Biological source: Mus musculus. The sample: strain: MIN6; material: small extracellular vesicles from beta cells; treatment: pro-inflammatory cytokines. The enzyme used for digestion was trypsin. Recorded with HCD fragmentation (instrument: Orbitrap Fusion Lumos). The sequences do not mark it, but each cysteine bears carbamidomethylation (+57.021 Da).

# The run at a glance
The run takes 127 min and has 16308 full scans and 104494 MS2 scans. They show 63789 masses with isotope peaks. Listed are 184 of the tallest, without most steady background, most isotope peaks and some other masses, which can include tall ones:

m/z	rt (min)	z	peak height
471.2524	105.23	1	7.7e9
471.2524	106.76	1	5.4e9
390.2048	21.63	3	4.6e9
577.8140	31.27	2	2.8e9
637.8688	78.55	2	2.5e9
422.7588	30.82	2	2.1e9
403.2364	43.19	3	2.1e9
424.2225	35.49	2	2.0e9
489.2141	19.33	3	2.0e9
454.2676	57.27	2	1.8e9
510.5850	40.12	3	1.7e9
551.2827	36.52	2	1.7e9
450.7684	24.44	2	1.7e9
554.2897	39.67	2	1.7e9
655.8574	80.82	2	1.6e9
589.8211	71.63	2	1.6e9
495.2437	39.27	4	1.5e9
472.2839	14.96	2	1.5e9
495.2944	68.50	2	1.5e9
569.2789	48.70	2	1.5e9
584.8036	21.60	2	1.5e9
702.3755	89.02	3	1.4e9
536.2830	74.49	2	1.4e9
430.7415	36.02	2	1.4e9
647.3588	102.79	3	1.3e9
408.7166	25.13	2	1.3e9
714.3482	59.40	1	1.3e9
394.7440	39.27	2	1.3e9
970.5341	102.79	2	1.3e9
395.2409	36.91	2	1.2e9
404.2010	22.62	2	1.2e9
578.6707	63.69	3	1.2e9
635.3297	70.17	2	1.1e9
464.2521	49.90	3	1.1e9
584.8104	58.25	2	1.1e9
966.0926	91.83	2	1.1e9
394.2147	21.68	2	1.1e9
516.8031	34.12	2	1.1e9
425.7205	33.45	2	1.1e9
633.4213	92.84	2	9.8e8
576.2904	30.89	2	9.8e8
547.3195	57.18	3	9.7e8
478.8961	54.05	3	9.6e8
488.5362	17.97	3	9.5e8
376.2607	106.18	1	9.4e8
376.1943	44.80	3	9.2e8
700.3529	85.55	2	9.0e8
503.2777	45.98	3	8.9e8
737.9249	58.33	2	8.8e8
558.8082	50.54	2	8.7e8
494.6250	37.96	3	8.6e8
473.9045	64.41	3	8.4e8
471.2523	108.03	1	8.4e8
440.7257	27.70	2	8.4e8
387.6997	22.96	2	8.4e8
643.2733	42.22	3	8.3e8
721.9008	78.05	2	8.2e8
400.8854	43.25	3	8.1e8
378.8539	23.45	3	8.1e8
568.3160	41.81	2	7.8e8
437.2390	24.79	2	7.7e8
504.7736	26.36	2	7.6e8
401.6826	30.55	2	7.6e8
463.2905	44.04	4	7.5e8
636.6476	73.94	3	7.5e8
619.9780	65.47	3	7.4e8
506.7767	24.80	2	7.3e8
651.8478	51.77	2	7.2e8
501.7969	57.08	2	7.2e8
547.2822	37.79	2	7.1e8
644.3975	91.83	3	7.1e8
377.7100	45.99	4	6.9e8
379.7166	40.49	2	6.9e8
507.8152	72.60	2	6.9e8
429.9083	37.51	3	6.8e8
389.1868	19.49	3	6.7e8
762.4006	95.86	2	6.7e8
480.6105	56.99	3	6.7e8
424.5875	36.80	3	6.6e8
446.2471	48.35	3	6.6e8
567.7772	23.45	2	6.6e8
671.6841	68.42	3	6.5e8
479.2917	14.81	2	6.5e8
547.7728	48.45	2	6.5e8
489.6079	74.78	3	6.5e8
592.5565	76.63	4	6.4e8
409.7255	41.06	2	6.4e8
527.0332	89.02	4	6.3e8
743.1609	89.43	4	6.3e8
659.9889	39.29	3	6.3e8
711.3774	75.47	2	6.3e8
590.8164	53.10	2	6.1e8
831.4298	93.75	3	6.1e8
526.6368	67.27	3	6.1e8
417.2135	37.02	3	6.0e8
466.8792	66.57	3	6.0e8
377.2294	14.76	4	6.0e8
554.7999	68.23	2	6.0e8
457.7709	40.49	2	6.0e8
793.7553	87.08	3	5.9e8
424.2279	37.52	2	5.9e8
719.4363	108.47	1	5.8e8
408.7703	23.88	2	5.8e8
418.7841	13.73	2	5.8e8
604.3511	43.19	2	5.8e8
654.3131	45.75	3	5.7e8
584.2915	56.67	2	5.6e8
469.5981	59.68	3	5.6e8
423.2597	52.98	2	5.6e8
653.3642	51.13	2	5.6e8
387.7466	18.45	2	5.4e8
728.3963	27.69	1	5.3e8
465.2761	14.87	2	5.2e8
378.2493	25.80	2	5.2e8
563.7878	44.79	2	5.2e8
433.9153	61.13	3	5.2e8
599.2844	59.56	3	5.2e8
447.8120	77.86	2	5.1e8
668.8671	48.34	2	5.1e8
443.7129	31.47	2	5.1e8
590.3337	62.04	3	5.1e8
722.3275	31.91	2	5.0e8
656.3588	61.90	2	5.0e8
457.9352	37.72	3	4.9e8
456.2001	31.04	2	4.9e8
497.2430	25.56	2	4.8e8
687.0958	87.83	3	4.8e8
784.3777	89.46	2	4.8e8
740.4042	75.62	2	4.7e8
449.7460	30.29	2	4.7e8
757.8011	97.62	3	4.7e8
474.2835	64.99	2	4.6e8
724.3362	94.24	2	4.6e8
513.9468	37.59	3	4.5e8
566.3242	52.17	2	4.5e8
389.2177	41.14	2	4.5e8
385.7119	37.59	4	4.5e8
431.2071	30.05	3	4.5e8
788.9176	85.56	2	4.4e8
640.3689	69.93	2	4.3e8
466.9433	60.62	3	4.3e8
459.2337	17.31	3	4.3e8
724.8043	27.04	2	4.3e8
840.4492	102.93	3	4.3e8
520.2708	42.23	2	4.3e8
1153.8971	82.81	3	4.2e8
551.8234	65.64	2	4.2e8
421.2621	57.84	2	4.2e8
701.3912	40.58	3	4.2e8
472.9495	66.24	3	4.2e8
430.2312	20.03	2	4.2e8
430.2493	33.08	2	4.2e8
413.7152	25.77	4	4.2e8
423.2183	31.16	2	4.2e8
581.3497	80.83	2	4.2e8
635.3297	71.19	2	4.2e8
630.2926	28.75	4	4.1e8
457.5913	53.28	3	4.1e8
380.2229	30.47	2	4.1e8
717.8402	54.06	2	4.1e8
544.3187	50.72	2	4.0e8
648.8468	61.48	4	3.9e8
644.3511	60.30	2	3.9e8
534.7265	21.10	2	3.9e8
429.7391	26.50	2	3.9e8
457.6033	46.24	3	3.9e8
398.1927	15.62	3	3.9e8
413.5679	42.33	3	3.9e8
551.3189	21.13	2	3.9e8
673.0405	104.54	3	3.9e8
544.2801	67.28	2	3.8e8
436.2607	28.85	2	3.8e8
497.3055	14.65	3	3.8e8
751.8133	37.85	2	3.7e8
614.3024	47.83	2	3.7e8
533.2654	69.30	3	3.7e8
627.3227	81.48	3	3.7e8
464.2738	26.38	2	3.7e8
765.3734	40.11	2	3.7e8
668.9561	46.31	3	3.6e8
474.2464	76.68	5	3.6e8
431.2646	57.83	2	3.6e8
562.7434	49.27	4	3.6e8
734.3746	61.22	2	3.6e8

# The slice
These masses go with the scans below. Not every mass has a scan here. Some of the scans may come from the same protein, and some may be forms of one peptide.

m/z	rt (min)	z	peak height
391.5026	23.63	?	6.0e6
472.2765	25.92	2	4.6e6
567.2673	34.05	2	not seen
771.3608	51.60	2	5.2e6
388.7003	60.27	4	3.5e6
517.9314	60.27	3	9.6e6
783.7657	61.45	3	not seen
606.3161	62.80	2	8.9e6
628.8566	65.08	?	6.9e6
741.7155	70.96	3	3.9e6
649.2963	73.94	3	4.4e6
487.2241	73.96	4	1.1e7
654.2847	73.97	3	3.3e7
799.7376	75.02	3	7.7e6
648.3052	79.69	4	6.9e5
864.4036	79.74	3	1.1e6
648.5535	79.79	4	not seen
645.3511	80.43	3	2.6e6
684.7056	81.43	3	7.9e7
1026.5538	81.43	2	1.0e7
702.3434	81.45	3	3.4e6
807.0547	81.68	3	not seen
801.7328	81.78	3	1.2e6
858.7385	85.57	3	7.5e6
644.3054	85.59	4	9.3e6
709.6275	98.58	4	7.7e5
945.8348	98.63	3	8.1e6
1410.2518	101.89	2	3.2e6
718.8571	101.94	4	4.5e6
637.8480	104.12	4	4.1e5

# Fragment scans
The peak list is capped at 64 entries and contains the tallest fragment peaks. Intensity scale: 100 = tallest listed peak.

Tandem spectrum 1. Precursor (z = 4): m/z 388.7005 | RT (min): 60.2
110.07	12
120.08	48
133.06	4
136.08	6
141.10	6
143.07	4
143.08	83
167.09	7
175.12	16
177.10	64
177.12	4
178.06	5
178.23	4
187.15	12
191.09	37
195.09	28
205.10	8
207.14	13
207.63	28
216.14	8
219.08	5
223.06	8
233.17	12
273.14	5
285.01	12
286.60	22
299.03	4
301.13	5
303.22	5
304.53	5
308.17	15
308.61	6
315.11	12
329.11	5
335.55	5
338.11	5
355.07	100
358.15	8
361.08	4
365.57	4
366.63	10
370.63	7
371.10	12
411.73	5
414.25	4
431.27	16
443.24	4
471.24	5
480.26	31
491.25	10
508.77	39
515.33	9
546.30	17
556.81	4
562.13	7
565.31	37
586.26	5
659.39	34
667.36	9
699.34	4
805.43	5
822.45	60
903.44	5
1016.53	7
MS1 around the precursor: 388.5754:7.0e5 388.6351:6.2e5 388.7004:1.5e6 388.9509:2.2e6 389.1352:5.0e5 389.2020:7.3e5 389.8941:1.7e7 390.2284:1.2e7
ID: SMGFIGHYLDQKR 99%
Peak assignments: 110.07: imm. H, 120.08: imm. F, 136.08: imm. Y, 167.09: GH-CO internal, 175.12: y1+, 177.10: GF-CO internal, 191.09: a2+, 195.09: GH internal, 205.10: GF internal, 207.63: y3-NH3++, 216.14: y3++, 219.08: b2+, 273.14: HY-CO internal, 301.13: HY internal, 303.22: y2+, 308.17: IGH internal, 358.15: GHY internal, 411.73: y6++, 414.25: y3-NH3+, 431.27: y3+, 480.26: y7++, 508.77: y8++, 546.30: y4+, 565.31: y9++, 659.39: y5+, 667.36: y11++, 805.43: y6-NH3+, 822.45: y6+, 1016.53: y8+

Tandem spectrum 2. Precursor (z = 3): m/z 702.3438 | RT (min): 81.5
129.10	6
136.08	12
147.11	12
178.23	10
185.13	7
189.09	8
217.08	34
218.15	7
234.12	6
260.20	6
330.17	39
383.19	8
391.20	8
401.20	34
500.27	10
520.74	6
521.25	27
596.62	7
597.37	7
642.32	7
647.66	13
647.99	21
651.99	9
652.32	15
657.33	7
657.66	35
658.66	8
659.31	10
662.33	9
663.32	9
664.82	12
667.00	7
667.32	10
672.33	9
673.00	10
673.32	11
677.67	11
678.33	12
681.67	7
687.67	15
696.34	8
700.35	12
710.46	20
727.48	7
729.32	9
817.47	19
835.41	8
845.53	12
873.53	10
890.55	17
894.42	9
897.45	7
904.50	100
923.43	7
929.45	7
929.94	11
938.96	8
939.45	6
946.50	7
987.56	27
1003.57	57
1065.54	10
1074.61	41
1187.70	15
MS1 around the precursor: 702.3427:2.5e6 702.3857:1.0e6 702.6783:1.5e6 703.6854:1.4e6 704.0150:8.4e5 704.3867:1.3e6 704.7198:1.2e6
ID: not identified

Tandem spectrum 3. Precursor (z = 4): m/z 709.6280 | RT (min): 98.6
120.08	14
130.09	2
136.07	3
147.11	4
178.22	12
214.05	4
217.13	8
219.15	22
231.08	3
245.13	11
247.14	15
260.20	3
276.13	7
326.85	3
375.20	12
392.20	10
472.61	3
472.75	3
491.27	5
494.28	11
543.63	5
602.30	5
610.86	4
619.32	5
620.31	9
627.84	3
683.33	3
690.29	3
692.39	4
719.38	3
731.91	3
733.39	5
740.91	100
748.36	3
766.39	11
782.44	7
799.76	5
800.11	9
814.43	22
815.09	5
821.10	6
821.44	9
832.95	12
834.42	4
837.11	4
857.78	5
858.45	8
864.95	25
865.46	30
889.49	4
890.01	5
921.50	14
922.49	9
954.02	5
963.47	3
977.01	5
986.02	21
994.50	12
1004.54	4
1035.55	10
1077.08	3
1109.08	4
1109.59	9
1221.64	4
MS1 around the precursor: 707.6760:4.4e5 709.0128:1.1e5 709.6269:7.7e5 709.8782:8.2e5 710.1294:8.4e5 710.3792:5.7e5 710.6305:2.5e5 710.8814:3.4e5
ID: VFQPFFVELTM[Oxidation]PYSVIRGEAFTLK 99%
Peak assignments: 120.08: imm. F, 130.09: y1-NH3+, 136.07: imm. Y, 147.11: y1+, 217.13: PF-CO internal, 219.15: a2+, 245.13: PF internal, 247.14: b2+, 260.20: y2+, 276.13: FQ internal, 375.20: b3+, 392.20: PFF internal, 491.27: PFFV internal, 494.28: y13+++, 602.30: b5-NH3+, 610.86: y11++, 619.32: b5+, 692.39: y12++, 731.91: y13-H2O++, 733.39: PFFVEL internal, 740.91: y13++, 766.39: b6+, 814.43: y14++, 821.10: y21+++, 832.95: y15-CH4SO++, 864.95: y15++, 865.46: b7+, 954.02: y17-CH4SO++, 977.01: y17-H2O++, 986.02: y17++, 994.50: b8+, 1035.55: y18++, 1077.08: y19-CH4SO++, 1109.08: y19++, 1109.59: y19++ isotope

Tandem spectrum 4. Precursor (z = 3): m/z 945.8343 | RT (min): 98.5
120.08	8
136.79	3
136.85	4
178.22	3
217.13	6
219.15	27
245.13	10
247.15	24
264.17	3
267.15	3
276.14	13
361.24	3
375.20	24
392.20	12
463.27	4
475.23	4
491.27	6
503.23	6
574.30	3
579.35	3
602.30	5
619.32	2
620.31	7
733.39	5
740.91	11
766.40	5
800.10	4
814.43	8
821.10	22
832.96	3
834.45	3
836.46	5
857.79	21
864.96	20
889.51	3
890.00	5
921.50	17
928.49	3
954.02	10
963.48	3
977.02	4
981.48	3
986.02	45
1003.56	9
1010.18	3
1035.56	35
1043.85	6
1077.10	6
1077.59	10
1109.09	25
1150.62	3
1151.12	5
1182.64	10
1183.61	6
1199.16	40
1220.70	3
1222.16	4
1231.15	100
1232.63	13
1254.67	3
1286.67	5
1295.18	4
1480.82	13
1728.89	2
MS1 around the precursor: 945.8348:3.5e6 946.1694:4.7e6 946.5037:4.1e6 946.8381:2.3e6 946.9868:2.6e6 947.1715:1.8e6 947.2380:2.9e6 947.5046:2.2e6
The same neutral mass as scan 3, in a different charge state and at about the same time. Shared peaks include scan 3's b6+, y13++, y14++, y15++, y17++, y18++, y19++ and y21+++.
ID: VFQPFFVELTM[Oxidation]PYSVIRGEAFTLK 99%
Peak assignments: 120.08: imm. F, 217.13: PF-CO internal, 219.15: a2+, 245.13: PF internal, 247.15: b2+, 276.14: FQ internal, 361.24: y3+, 375.20: b3+, 392.20: PFF internal, 491.27: PFFV internal, 579.35: y5+, 602.30: b5-NH3+, 619.32: b5+, 620.31: PFFVE internal, 733.39: PFFVEL internal, 740.91: y13++, 766.40: b6+, 814.43: y14++, 821.10: y21+++, 864.96: y15++, 954.02: y17-CH4SO++, 977.02: y17-H2O++, 986.02: y17++, 1003.56: y18-CH4SO++, 1035.56: y18++, 1109.09: y19++, 1150.62: y20-CH4SO++, 1151.12: y20-CH4SO++ isotope, 1182.64: y20++, 1199.16: y21-CH4SO++, 1220.70: y11+, 1222.16: y21-H2O++, 1231.15: y21++, 1286.67: y22-NH3++, 1295.18: y22++, 1480.82: y13+, 1728.89: y15+

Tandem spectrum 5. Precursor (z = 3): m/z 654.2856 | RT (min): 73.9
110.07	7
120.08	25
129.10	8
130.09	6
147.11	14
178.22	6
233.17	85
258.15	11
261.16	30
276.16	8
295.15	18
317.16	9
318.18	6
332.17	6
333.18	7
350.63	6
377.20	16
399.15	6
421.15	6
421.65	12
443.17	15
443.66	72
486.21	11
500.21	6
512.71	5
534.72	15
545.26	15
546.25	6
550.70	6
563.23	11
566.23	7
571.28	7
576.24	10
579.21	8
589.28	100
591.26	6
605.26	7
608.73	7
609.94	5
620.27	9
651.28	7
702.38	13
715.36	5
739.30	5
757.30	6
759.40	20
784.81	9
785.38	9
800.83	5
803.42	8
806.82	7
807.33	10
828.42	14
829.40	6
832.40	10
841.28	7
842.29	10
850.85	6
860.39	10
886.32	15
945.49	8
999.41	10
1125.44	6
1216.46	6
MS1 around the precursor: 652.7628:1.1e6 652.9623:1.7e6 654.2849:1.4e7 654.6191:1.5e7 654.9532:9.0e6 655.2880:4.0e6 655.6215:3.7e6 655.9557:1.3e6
ID: LFTFHADICTLPDTEK + an iron(III) ion in place of three protons (+52.911 Da) (site open) 40%; else something else 60%
Peak assignments: 110.07: imm. H, 120.08: imm. F, 129.10: y1-H2O+, 130.09: y1-NH3+, 147.11: y1+, 233.17: a2+, 258.15: y2-H2O+, 261.16: b2+, 276.16: y2+, 295.15: y5++, 377.20: y3+, 571.28: y5-H2O+, 589.28: y5+, 803.42: y7+, 850.85: y14++

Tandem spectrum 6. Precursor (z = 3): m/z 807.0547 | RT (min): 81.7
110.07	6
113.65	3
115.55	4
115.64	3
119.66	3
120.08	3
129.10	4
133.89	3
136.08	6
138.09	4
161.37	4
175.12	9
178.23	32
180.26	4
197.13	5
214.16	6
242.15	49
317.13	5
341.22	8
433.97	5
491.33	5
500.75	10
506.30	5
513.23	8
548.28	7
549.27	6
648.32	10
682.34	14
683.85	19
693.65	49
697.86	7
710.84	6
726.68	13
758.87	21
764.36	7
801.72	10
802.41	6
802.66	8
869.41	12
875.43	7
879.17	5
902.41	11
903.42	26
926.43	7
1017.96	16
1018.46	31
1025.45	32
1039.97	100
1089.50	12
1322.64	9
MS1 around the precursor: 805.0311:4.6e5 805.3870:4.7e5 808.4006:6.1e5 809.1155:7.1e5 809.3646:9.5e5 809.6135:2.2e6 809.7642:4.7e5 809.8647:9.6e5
ID: GAIVPAQEVPPPTVPMDYSWAR with a calcium ion in place of two protons (+37.947 Da) (unlocalised) 40%; else something else 60%
Peak assignments: 136.08: imm. Y, 175.12: y1+, 197.13: VP internal, 214.16: a3+, 242.15: b3+, 341.22: b4+, 513.23: y8++, 682.34: y5+, 726.68: y19+++, 758.87: y13++, 875.43: a9+, 903.42: b9+, 1025.45: y8+, 1039.97: y18++, 1089.50: y19++, 1322.64: y11+

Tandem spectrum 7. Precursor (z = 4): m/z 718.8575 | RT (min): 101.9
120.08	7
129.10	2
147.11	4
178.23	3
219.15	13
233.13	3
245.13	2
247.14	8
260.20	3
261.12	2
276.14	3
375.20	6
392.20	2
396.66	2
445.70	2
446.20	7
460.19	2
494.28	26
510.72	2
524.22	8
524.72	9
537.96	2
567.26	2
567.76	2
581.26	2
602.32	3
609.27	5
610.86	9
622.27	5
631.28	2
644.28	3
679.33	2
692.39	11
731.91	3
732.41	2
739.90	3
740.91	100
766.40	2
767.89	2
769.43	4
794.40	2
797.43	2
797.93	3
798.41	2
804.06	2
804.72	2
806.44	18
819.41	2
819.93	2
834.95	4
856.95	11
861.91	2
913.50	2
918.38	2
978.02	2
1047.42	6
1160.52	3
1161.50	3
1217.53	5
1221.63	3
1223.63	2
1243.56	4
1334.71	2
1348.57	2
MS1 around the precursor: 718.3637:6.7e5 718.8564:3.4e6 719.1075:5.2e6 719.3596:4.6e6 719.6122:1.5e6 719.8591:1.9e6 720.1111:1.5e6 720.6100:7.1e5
ID: unassigned

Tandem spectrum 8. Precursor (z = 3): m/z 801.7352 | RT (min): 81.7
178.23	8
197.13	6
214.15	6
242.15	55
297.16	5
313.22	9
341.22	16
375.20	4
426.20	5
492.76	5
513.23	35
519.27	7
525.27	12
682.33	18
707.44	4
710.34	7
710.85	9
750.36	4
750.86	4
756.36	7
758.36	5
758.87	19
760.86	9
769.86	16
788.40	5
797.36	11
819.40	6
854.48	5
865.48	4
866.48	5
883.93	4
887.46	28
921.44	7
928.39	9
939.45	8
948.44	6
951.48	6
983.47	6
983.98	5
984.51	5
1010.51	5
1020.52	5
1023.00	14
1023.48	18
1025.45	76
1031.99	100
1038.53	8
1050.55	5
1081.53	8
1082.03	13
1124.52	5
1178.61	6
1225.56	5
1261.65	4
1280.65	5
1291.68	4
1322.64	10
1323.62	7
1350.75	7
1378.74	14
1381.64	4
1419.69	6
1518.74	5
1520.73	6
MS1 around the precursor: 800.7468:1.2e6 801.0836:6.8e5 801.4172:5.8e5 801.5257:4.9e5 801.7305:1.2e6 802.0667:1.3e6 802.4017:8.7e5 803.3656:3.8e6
ID: GAIVPAQEVPPPTVPMDYSWAR with a sodium ion in place of a proton (+21.982 Da); the site is not settled 90%
Peak assignments: 197.13: VP internal, 214.15: a3+, 242.15: b3+, 297.16: PAQ internal, 313.22: a4+, 341.22: b4+, 513.23: y8++, 519.27: y4+, 682.33: y5+, 710.34: y12++, 750.36: y13-NH3++, 750.86: y13-NH3++ isotope, 758.87: y13++, 788.40: b8+, 797.36: y6+, 883.93: y15++, 887.46: b9+, 928.39: y7+, 983.47: y17++, 984.51: b10+, 1023.00: y18-H2O++, 1023.48: y18-NH3++, 1025.45: y8+, 1031.99: y18++, 1081.53: y19++, 1082.03: y19++ isotope, 1124.52: y9+, 1178.61: b12+, 1225.56: y10+, 1261.65: b13-H2O+, 1322.64: y11+, 1350.75: a14+, 1378.74: b14+, 1419.69: y12+

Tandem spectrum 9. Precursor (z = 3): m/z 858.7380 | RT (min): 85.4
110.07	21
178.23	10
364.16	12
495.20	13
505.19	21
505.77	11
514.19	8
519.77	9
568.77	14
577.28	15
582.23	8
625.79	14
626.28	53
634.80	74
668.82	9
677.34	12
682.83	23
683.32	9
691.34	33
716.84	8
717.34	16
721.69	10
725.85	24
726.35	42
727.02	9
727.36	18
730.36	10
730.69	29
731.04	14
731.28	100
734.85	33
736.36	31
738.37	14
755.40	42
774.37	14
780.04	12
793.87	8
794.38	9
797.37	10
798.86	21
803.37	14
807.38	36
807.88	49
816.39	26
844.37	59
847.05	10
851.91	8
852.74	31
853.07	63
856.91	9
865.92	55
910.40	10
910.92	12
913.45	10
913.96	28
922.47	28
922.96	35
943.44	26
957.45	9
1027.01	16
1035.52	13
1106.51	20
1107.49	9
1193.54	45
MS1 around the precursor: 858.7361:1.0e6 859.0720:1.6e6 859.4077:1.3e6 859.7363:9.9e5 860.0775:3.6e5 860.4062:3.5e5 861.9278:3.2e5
ID: QGLYRHPWDDISYVLPEHMSM 99%
Peak assignments: 110.07: imm. H, 364.16: PEH internal, 495.20: PEHM internal, 505.19: y4+, 519.77: b8++, 568.77: b9-NH3++, 577.28: b9++, 582.23: PEHMS internal, 625.79: b10-H2O++, 626.28: b10-NH3++, 634.80: b10++, 682.83: b11-NH3++, 691.34: b11++, 725.85: b12-H2O++, 726.35: b12-NH3++, 731.28: y6+, 734.85: b12++, 738.37: b6-NH3+, 755.40: b6+, 807.38: b13-H2O++, 807.88: b13-NH3++, 816.39: b13++, 844.37: y7+, 852.74: precursor-H2O+++, 853.07: precursor-NH3+++, 856.91: b14-H2O++, 865.92: b14++, 910.40: y15++, 913.45: b15-H2O++, 913.96: b15-NH3++, 922.47: b15++, 922.96: b15++ isotope, 943.44: y8+, 1027.01: b17-NH3++, 1035.52: b17++, 1106.51: y9+, 1193.54: y10+

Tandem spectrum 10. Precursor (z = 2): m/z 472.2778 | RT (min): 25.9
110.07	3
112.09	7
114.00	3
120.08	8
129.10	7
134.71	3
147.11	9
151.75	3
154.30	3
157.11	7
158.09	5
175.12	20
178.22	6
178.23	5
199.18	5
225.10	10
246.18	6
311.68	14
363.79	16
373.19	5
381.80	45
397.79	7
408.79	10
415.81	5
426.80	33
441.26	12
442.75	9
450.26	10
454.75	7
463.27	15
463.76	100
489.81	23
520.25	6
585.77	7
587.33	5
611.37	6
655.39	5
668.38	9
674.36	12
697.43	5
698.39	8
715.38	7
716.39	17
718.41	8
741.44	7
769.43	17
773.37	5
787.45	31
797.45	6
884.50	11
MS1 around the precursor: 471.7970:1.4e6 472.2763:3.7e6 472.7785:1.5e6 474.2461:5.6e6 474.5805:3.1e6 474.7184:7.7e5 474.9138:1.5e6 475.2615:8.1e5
ID: RLGGGLGGTR 90%
Peak assignments: 112.09: imm. R-NH3, 157.11: y1-H2O+, 158.09: y1-NH3+, 175.12: y1+, 373.19: y4-NH3+, 441.26: b5+, 463.27: precursor-H2O++, 463.76: precursor-NH3++, 611.37: b7+, 668.38: b8+, 674.36: y8+, 741.44: a9+, 769.43: b9+, 787.45: y9+

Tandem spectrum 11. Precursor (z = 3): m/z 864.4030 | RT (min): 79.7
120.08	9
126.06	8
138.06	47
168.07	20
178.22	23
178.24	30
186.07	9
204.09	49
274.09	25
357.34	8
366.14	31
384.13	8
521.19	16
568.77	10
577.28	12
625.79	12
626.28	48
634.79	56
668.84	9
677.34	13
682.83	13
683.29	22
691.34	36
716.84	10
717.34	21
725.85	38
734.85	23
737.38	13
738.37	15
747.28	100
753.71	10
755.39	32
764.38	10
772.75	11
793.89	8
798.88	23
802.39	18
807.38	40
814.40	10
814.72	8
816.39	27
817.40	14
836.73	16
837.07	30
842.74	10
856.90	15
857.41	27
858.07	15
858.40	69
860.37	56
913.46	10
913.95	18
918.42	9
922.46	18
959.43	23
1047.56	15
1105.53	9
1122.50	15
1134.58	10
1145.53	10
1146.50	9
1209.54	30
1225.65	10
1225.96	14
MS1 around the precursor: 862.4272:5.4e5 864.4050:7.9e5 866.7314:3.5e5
ID: QGLYRHPWDDISYVLPEHM[Oxidation]SM at M+1 85%; else QGLYRHPWDDISYVLPEHMSM[Oxidation] at M+1 10%
Peak assignments for the first candidate: 384.13: y3+, 521.19: y4+, 568.77: b9-NH3++, 577.28: b9++, 625.79: b10-H2O++, 626.28: b10-NH3++, 634.79: b10++, 682.83: b11-NH3++, 691.34: b11++, 725.85: b12-H2O++, 734.85: b12++, 737.38: b6-H2O+, 738.37: b6-NH3+, 747.28: y6+, 755.39: b6+, 807.38: b13-H2O++, 816.39: b13++, 842.74: precursor-CH4SO+++, 856.90: b14-H2O++, 857.41: b14-NH3++, 858.07: precursor-H2O+++, 858.40: precursor-NH3+++, 860.37: y7+, 913.46: b15-H2O++, 913.95: b15-NH3++, 918.42: y15++, 922.46: b15++, 959.43: y8+, 1122.50: y9+, 1145.53: y10-CH4SO+, 1146.50: y18++, 1209.54: y10+

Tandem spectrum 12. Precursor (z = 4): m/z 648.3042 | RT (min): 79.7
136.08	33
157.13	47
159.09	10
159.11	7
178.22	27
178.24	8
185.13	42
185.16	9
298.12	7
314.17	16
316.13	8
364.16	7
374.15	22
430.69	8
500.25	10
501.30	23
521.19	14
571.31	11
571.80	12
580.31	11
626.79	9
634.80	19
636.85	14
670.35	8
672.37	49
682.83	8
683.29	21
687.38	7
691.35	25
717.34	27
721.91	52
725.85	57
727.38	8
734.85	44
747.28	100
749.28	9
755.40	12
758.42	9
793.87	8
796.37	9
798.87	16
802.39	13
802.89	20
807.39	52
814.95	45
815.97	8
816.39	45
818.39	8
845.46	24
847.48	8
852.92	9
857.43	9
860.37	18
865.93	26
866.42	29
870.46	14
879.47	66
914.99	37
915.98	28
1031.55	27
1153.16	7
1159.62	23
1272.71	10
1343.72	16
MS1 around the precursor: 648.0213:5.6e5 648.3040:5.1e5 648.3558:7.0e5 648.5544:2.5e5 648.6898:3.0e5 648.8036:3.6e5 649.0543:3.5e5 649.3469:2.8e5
Compared with scan 9, the neutral mass is about 16.00 Da heavier. Shared peaks include that scan's b6+, b10++, b11++, b12++, b13++ and b14++. Moved by the same mass: scan 9's y4+ to 521.19, y6+ to 747.28, y7+ to 860.37.
ID: QGLYRHPWDDISYVLPEHM[Oxidation]SM 60%; else QGLYRHPWDDISYVLPEHMSM[Oxidation] 30%
Peak assignments for the first candidate: 136.08: imm. Y, 159.09: imm. W, 364.16: PEH internal, 374.15: y6++, 430.69: y7++, 521.19: y4+, 634.80: b10++, 682.83: b11-NH3++, 683.29: y6-CH4SO+, 691.35: b11++, 725.85: b12-H2O++, 734.85: b12++, 747.28: y6+, 755.40: b6+, 796.37: y7-CH4SO+, 802.39: y19+++, 807.39: b13-H2O++, 816.39: b13++, 860.37: y7+, 865.93: b14++

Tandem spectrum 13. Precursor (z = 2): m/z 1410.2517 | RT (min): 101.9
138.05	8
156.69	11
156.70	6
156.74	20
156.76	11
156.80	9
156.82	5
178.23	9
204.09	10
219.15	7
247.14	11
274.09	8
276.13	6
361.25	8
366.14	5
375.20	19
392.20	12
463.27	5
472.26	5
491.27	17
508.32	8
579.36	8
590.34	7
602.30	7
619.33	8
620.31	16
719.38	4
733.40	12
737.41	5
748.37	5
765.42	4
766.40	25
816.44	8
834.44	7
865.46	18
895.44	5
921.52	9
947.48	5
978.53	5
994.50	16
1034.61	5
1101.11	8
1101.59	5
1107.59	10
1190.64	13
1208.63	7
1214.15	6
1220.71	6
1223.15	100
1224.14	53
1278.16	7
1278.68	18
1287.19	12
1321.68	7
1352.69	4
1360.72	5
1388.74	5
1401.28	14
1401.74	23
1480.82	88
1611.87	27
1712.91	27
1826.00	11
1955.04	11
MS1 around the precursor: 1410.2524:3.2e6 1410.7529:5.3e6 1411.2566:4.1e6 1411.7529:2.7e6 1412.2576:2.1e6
Compared with scan 4, this peptide measures about 15.99 Da lighter. Recurring here: scan 4's b2+, b3+, b5+, b6+, y3+, y5+, y11+ and y13+. Shifted by that mass, divided by the ion's charge: that scan's y15+ to 1712.91, y19++ to 1101.11, y21++ to 1223.15, y22++ to 1287.19.
ID: VFQPFFVELTMPYSVIRGEAFTLK 99%
Peak assignments: 219.15: a2+, 247.14: b2+, 276.13: FQ internal, 361.25: y3+, 375.20: b3+, 392.20: PFF internal, 472.26: b4+, 491.27: PFFV internal, 508.32: y4+, 579.36: y5+, 602.30: b5-NH3+, 619.33: b5+, 620.31: PFFVE internal, 733.40: PFFVEL internal, 765.42: y7+, 766.40: b6+, 865.46: b7+, 921.52: y8+, 994.50: b8+, 1034.61: y9+, 1101.11: y19++, 1107.59: b9+, 1190.64: b10-H2O+, 1208.63: b10+, 1214.15: y21-H2O++, 1220.71: y11+, 1223.15: y21++, 1278.16: y22-H2O++, 1278.68: y22-NH3++, 1287.19: y22++, 1321.68: b11-H2O+, 1360.72: y23++, 1401.74: precursor-NH3++, 1480.82: y13+, 1611.87: y14+, 1712.91: y15+, 1826.00: y16+, 1955.04: y17+

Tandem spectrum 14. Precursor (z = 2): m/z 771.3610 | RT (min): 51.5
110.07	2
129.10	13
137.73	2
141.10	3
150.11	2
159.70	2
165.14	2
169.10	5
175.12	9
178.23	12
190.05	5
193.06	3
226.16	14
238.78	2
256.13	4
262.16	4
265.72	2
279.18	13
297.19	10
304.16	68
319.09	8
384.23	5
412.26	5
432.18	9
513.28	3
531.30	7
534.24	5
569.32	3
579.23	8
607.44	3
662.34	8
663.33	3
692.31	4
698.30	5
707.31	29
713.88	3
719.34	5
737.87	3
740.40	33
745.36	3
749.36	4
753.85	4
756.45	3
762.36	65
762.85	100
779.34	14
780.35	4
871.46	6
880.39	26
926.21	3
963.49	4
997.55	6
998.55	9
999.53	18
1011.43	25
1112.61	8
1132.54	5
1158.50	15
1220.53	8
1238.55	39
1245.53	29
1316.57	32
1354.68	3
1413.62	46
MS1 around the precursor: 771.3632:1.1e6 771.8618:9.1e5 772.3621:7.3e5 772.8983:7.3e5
ID: KPASFMTSICDER 99%
Peak assignments: 141.10: PA-CO internal, 169.10: PA internal, 175.12: y1+, 226.16: b2+, 256.13: PAS internal, 279.18: b3-H2O+, 297.19: b3+, 304.16: y2+, 384.23: b4+, 432.18: y7-NH3++, 513.28: b5-H2O+, 531.30: b5+, 534.24: PASFM internal, 579.23: y4+, 662.34: b6+, 692.31: y5+, 698.30: y12-H2O++, 707.31: y12++, 762.36: precursor-H2O++, 762.85: precursor-NH3++, 779.34: y6+, 880.39: y7+, 963.49: b9+, 1011.43: y8+, 1158.50: y9+, 1238.55: b11+, 1245.53: y10+, 1316.57: y11+, 1413.62: y12+

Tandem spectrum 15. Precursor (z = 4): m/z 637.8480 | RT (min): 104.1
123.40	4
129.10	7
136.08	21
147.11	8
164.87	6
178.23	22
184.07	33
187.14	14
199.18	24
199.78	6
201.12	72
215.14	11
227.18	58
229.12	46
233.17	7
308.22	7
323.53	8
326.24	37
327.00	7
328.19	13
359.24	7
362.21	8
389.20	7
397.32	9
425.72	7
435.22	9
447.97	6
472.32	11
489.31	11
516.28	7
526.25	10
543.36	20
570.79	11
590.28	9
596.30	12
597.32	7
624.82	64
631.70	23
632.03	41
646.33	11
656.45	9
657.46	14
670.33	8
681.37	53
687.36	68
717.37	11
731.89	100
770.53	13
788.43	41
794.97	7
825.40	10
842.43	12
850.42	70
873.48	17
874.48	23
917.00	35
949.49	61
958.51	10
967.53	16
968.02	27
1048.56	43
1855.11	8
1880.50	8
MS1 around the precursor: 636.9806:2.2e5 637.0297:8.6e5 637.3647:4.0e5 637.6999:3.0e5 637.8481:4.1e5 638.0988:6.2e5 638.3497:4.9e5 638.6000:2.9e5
ID: DLVSSLTSGLLTIGDRFGGALDAAAK 90%
Peak assignments: 129.10: y1-H2O+, 147.11: y1+, 201.12: a2+, 229.12: b2+, 328.19: b3+, 389.20: SSLT internal, 596.30: y12++, 597.32: b6-H2O+, 624.82: y13++, 681.37: y14++, 731.89: y15++, 788.43: y16++, 842.43: b9-H2O+, 873.48: y18++, 917.00: b18++, 958.51: y20-H2O++, 967.53: y20++

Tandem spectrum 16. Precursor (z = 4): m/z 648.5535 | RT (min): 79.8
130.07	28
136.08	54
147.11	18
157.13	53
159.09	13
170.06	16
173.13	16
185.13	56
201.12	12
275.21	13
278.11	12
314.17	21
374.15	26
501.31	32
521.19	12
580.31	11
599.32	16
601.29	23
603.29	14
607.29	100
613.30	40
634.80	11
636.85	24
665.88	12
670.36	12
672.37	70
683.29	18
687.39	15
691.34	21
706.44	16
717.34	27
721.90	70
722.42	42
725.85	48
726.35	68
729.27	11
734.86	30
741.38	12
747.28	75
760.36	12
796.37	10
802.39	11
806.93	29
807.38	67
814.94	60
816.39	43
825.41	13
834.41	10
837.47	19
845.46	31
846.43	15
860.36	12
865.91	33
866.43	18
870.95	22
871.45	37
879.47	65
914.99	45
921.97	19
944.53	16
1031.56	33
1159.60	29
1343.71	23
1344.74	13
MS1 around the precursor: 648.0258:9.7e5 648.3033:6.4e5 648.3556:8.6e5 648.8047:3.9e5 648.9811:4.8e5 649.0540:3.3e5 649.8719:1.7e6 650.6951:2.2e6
ID: QGLYRHPWDDISYVLPEHM[Oxidation]SM at M+1 45%; else QGLYRHPWDDISYVLPEHMSM[Oxidation] at M+1 45%
Peak assignments for the first candidate: 136.08: imm. Y, 159.09: imm. W, 374.15: y6++, 521.19: y4+, 634.80: b10++, 691.34: b11++, 725.85: b12-H2O++, 726.35: b12-NH3++, 729.27: y6-H2O+, 734.86: b12++, 747.28: y6+, 807.38: b13-H2O++, 816.39: b13++, 865.91: b14++

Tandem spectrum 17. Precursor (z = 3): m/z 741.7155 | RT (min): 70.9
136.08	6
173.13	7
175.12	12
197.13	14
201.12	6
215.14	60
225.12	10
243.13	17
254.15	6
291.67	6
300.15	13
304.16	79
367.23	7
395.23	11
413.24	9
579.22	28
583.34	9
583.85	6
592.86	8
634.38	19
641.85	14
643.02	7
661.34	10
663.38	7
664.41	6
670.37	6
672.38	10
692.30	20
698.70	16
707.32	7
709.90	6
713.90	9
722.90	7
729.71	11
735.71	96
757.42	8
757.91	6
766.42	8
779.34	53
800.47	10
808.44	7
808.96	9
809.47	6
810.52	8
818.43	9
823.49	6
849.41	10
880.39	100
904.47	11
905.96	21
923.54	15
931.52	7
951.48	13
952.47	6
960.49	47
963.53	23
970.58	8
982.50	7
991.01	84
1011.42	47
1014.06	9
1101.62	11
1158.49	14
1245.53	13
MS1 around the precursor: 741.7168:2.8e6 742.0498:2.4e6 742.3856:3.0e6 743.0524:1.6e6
Relative to scan 14, the neutral mass is about 681.42 Da heavier. Recurring here: scan 14's y2+, y4+, y5+, y6+, y7+, y8+, y9+ and y10+.
ID: ELGLIRKPASFMTSICDER 99%
Peak assignments: 173.13: SI-CO internal, 175.12: y1+, 201.12: SI internal, 215.14: a2+, 225.12: b2-H2O+, 243.13: b2+, 300.15: b3+, 304.16: y2+, 395.23: b4-H2O+, 413.24: b4+, 579.22: y4+, 663.38: b12-H2O++, 664.41: b6-H2O+, 672.38: b12++, 692.30: y5+, 698.70: y18+++, 713.90: b13-H2O++, 722.90: b13++, 735.71: precursor-H2O+++, 757.42: b14-H2O++, 757.91: b14-NH3++, 766.42: b14++, 779.34: y6+, 810.52: b7+, 849.41: y14++, 880.39: y7+, 905.96: y15++, 951.48: b17-H2O++, 960.49: b17++, 982.50: y17-NH3++, 991.01: y17++, 1011.42: y8+, 1158.49: y9+, 1245.53: y10+

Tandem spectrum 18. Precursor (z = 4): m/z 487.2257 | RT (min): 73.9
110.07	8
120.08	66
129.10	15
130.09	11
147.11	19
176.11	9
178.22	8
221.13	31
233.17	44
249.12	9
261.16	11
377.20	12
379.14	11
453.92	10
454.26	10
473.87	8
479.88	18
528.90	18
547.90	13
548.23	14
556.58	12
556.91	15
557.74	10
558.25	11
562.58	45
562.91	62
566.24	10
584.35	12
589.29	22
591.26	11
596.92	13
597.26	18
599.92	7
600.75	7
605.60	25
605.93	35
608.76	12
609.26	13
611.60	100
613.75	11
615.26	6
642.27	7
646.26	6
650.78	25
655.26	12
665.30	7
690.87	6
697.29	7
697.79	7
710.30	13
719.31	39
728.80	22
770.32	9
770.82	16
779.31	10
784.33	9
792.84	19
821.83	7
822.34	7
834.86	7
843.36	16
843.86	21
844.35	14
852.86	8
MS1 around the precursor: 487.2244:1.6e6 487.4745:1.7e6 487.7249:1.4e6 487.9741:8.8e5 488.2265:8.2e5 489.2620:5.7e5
ID: LFTFHADICTLPDTEK with a potassium ion in place of a proton (+37.956 Da); the site is not settled 90%
Peak assignments: 110.07: imm. H, 120.08: imm. F, 129.10: y1-H2O+, 130.09: y1-NH3+, 147.11: y1+, 221.13: FT-CO internal, 233.17: a2+, 249.12: FT internal, 261.16: b2+, 377.20: y3+, 479.88: y12+++, 528.90: y13+++, 562.58: y14+++, 562.91: y14+++ isotope, 589.29: y5+, 611.60: y15+++, 613.75: b10-H2O++, 615.26: y10++, 642.27: y11-NH3++, 650.78: y11++, 710.30: y12-H2O++, 719.31: y12++, 784.33: y13-NH3++, 792.84: y13++, 834.86: y14-NH3++, 843.36: y14++, 843.86: y14++ isotope

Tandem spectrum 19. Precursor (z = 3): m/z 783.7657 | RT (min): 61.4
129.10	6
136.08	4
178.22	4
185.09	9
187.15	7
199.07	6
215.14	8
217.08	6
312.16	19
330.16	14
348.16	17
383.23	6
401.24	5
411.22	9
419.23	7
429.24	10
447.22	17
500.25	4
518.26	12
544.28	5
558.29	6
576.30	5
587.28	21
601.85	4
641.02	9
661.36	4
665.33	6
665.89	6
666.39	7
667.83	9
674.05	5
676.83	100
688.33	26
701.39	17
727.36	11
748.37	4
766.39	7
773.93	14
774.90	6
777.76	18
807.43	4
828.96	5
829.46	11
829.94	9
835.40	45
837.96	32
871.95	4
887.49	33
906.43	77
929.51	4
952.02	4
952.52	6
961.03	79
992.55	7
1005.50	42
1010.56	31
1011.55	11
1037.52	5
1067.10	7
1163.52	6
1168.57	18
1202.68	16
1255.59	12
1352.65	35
ID: ESLVFVQTDKPIYKPEQTVK 99%
Peak assignments: 129.10: y1-H2O+, 136.08: imm. Y, 199.07: b2-H2O+, 217.08: b2+, 312.16: b3-H2O+, 330.16: b3+, 401.24: a4+, 411.22: b4-H2O+, 429.24: b4+, 518.26: YKPE internal, 558.29: b5-H2O+, 576.30: b5+, 601.85: y10++, 665.89: y11++, 666.39: y11++ isotope, 674.05: y17+++, 701.39: y6+, 773.93: y13++, 777.76: precursor-H2O+++, 828.96: y14-H2O++, 837.96: y14++, 887.49: y15++, 952.02: y16-H2O++, 952.52: y16-NH3++, 961.03: y16++, 992.55: y8+, 1010.56: y17++, 1067.10: y18++, 1202.68: y10+

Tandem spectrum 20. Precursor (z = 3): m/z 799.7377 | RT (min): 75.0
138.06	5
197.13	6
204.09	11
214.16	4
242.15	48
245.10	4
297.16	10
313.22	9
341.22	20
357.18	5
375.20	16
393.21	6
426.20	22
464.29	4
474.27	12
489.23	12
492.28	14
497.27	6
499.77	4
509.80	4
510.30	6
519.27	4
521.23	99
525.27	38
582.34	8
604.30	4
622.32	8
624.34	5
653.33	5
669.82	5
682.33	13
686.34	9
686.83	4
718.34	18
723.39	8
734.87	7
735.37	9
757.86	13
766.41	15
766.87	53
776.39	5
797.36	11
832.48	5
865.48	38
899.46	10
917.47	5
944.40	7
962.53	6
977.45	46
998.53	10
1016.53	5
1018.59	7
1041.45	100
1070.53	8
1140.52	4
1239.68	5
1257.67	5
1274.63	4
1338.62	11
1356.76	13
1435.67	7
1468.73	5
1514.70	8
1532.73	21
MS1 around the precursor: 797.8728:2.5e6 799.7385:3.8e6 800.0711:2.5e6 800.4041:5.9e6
Against scan 8, this peptide measures about 5.99 Da lighter. Recurring here: scan 8's b3+, b4+, y4+, y5+ and y6+.
ID: GAIVPAQEVPPPTVPM[Oxidation]DYSWAR 99%
Peak assignments: 197.13: VP internal, 214.16: a3+, 242.15: b3+, 245.10: PM[Oxidation] internal, 297.16: PAQ internal, 313.22: a4+, 341.22: b4+, 357.18: QEV internal, 393.21: PPPT internal, 426.20: PAQE internal, 489.23: y8-CH4SO++, 492.28: PPPTV internal, 519.27: y4+, 521.23: y8++, 525.27: PAQEV internal, 622.32: PAQEVP internal, 669.82: y11++, 682.33: y5+, 686.34: y12-CH4SO++, 718.34: y12++, 734.87: y13-CH4SO++, 735.37: y13-CH4SO++ isotope, 757.86: y13-H2O++, 766.41: b8+, 766.87: y13++, 797.36: y6+, 865.48: b9+, 944.40: y7+, 962.53: b10+, 977.45: y8-CH4SO+, 1041.45: y8+, 1140.52: y9+, 1239.68: b13-H2O+, 1274.63: y11-CH4SO+, 1338.62: y11+, 1356.76: b14+, 1435.67: y12+, 1468.73: y13-CH4SO+, 1514.70: y13-H2O+, 1532.73: y13+

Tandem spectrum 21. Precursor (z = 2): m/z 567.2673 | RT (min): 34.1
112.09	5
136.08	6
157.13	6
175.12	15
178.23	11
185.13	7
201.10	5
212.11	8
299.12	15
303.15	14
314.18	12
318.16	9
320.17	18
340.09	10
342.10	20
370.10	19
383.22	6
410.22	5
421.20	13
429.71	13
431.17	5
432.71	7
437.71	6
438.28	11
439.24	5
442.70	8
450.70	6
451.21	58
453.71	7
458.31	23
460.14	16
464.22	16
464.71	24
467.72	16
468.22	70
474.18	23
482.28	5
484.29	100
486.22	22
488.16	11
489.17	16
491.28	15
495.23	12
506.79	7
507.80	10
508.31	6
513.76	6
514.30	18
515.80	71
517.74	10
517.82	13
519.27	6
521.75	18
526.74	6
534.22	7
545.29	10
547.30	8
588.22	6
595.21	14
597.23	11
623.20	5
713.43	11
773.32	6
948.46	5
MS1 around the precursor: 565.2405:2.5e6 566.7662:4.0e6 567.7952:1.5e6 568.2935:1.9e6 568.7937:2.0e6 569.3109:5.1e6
ID: not identified

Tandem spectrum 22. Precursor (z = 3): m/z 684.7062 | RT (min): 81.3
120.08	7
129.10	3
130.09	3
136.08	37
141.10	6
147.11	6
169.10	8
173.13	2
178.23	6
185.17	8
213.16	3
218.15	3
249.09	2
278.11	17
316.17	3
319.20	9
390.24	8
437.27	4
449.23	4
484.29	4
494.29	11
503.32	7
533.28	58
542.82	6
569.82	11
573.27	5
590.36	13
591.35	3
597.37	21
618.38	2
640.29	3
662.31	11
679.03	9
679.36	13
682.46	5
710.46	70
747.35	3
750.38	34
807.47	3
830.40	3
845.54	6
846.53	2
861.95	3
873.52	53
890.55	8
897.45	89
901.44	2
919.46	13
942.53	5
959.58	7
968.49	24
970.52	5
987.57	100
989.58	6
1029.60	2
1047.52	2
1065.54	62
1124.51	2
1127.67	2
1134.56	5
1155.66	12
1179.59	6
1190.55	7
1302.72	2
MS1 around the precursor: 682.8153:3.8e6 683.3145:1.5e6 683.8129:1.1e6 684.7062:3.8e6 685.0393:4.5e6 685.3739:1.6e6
ID: VRVELLYNPAFCSLATAK 99%
Peak assignments: 120.08: imm. F, 129.10: y1-H2O+, 130.09: y1-NH3+, 136.08: imm. Y, 141.10: PA-CO internal, 147.11: y1+, 169.10: PA internal, 218.15: y2+, 278.11: YN internal, 316.17: PAF internal, 319.20: y3+, 390.24: y4+, 437.27: b7++, 449.23: y8++, 484.29: b4+, 494.29: b8++, 503.32: y5+, 533.28: y10++, 542.82: b9++, 569.82: b10-NH3++, 597.37: b5+, 679.03: precursor-NH3+++, 679.36: precursor-NH3+++ isotope, 682.46: a6+, 710.46: b6+, 750.38: y7+, 873.52: b7+, 897.45: y8+, 959.58: a8+, 968.49: y9+, 987.57: b8+, 1065.54: y10+, 1127.67: a10+, 1155.66: b10+, 1179.59: y11+, 1302.72: b11+

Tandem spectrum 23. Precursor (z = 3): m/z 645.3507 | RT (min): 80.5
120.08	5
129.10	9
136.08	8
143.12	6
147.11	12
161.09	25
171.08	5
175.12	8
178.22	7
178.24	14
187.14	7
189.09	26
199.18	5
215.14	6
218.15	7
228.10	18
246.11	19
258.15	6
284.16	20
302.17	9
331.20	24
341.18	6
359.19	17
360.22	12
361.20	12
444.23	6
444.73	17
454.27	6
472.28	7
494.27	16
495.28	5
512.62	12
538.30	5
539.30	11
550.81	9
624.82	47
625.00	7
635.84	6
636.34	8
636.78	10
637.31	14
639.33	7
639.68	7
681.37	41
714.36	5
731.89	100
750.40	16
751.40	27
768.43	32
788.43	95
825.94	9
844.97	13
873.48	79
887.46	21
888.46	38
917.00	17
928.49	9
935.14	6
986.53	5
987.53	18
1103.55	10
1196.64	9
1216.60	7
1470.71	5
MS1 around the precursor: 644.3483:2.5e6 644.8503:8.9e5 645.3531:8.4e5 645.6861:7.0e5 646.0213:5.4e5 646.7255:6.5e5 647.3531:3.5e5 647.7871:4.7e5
Against scan 15, this peptide measures about 614.33 Da lighter. The peaks in common include that scan's y1+, y13++, y14++, y15++, y16++ and y18++.
ID: TSGLLTIGDRFGGALDAAAK 99%
Peak assignments: 120.08: imm. F, 129.10: y1-H2O+, 147.11: y1+, 161.09: a2+, 171.08: b2-H2O+, 187.14: LT-CO internal, 189.09: b2+, 215.14: LT internal, 218.15: y2+, 228.10: b3-H2O+, 246.11: b3+, 258.15: SGL internal, 331.20: a4+, 341.18: b4-H2O+, 359.19: b4+, 360.22: y4+, 361.20: RFG internal, 454.27: b5-H2O+, 472.28: b5+, 624.82: y13++, 639.68: precursor-NH3+++, 681.37: y14++, 731.89: y15++, 788.43: y16++, 844.97: y17++, 873.48: y18++, 917.00: y19++

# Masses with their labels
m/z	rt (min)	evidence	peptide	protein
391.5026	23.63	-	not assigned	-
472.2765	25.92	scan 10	RLGGGLGGTR	Snrnp70
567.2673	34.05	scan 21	not assigned	-
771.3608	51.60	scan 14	KPASFMTSICDER	Acly
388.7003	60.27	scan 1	SMGFIGHYLDQKR	Acly
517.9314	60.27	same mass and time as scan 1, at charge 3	SMGFIGHYLDQKR	Acly
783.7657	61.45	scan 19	ESLVFVQTDKPIYKPEQTVK	-
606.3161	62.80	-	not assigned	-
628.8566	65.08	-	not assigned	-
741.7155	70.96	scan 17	ELGLIRKPASFMTSICDER	Acly
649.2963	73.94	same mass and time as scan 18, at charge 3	LFTFHADICTLPDTEK + a potassium ion in place of a proton (+37.956 Da) (site open)	-
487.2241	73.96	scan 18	LFTFHADICTLPDTEK, carrying a potassium ion in place of a proton (+37.956 Da) at an undetermined site	-
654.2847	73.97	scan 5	LFTFHADICTLPDTEK + an iron(III) ion in place of three protons (+52.911 Da) (site open) (only a guess)	-
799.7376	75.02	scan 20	GAIVPAQEVPPPTVPM[Oxidation]DYSWAR	Acly
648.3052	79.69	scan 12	QGLYRHPWDDISYVLPEHM[Oxidation]SM (site uncertain)	Acly
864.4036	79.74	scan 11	QGLYRHPWDDISYVLPEHM[Oxidation]SM at M+1 (site uncertain)	Acly
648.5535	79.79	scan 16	QGLYRHPWDDISYVLPEHM[Oxidation]SM at M+1 (site uncertain)	Acly
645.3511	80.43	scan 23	TSGLLTIGDRFGGALDAAAK	Acly
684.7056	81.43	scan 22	VRVELLYNPAFCSLATAK	-
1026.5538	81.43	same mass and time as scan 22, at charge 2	VRVELLYNPAFCSLATAK	-
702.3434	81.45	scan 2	not assigned	-
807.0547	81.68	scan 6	GAIVPAQEVPPPTVPMDYSWAR plus a calcium ion in place of two protons (+37.947 Da), site not determined (only a guess)	Acly, if the peptide is right
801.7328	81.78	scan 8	GAIVPAQEVPPPTVPMDYSWAR with a sodium ion in place of a proton (+21.982 Da) (unlocalised)	Acly
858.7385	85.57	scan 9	QGLYRHPWDDISYVLPEHMSM	Acly
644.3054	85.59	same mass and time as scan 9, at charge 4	QGLYRHPWDDISYVLPEHMSM	Acly
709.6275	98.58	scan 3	VFQPFFVELTM[Oxidation]PYSVIRGEAFTLK	-
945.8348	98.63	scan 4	VFQPFFVELTM[Oxidation]PYSVIRGEAFTLK	-
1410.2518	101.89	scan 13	VFQPFFVELTMPYSVIRGEAFTLK	-
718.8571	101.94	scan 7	not assigned	-
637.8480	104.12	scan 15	DLVSSLTSGLLTIGDRFGGALDAAAK	Acly

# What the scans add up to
- Scans 1, 8, 9, 11, 12, 14, 15, 16, 17, 20 and 23: 7 peptides of ATP-citrate synthase (Acly, Q91V92). These scans cover residues 798-838, 909-934, 1056-1068 and 1071-1091 of its 1091 residues. Scan 6 may belong here too.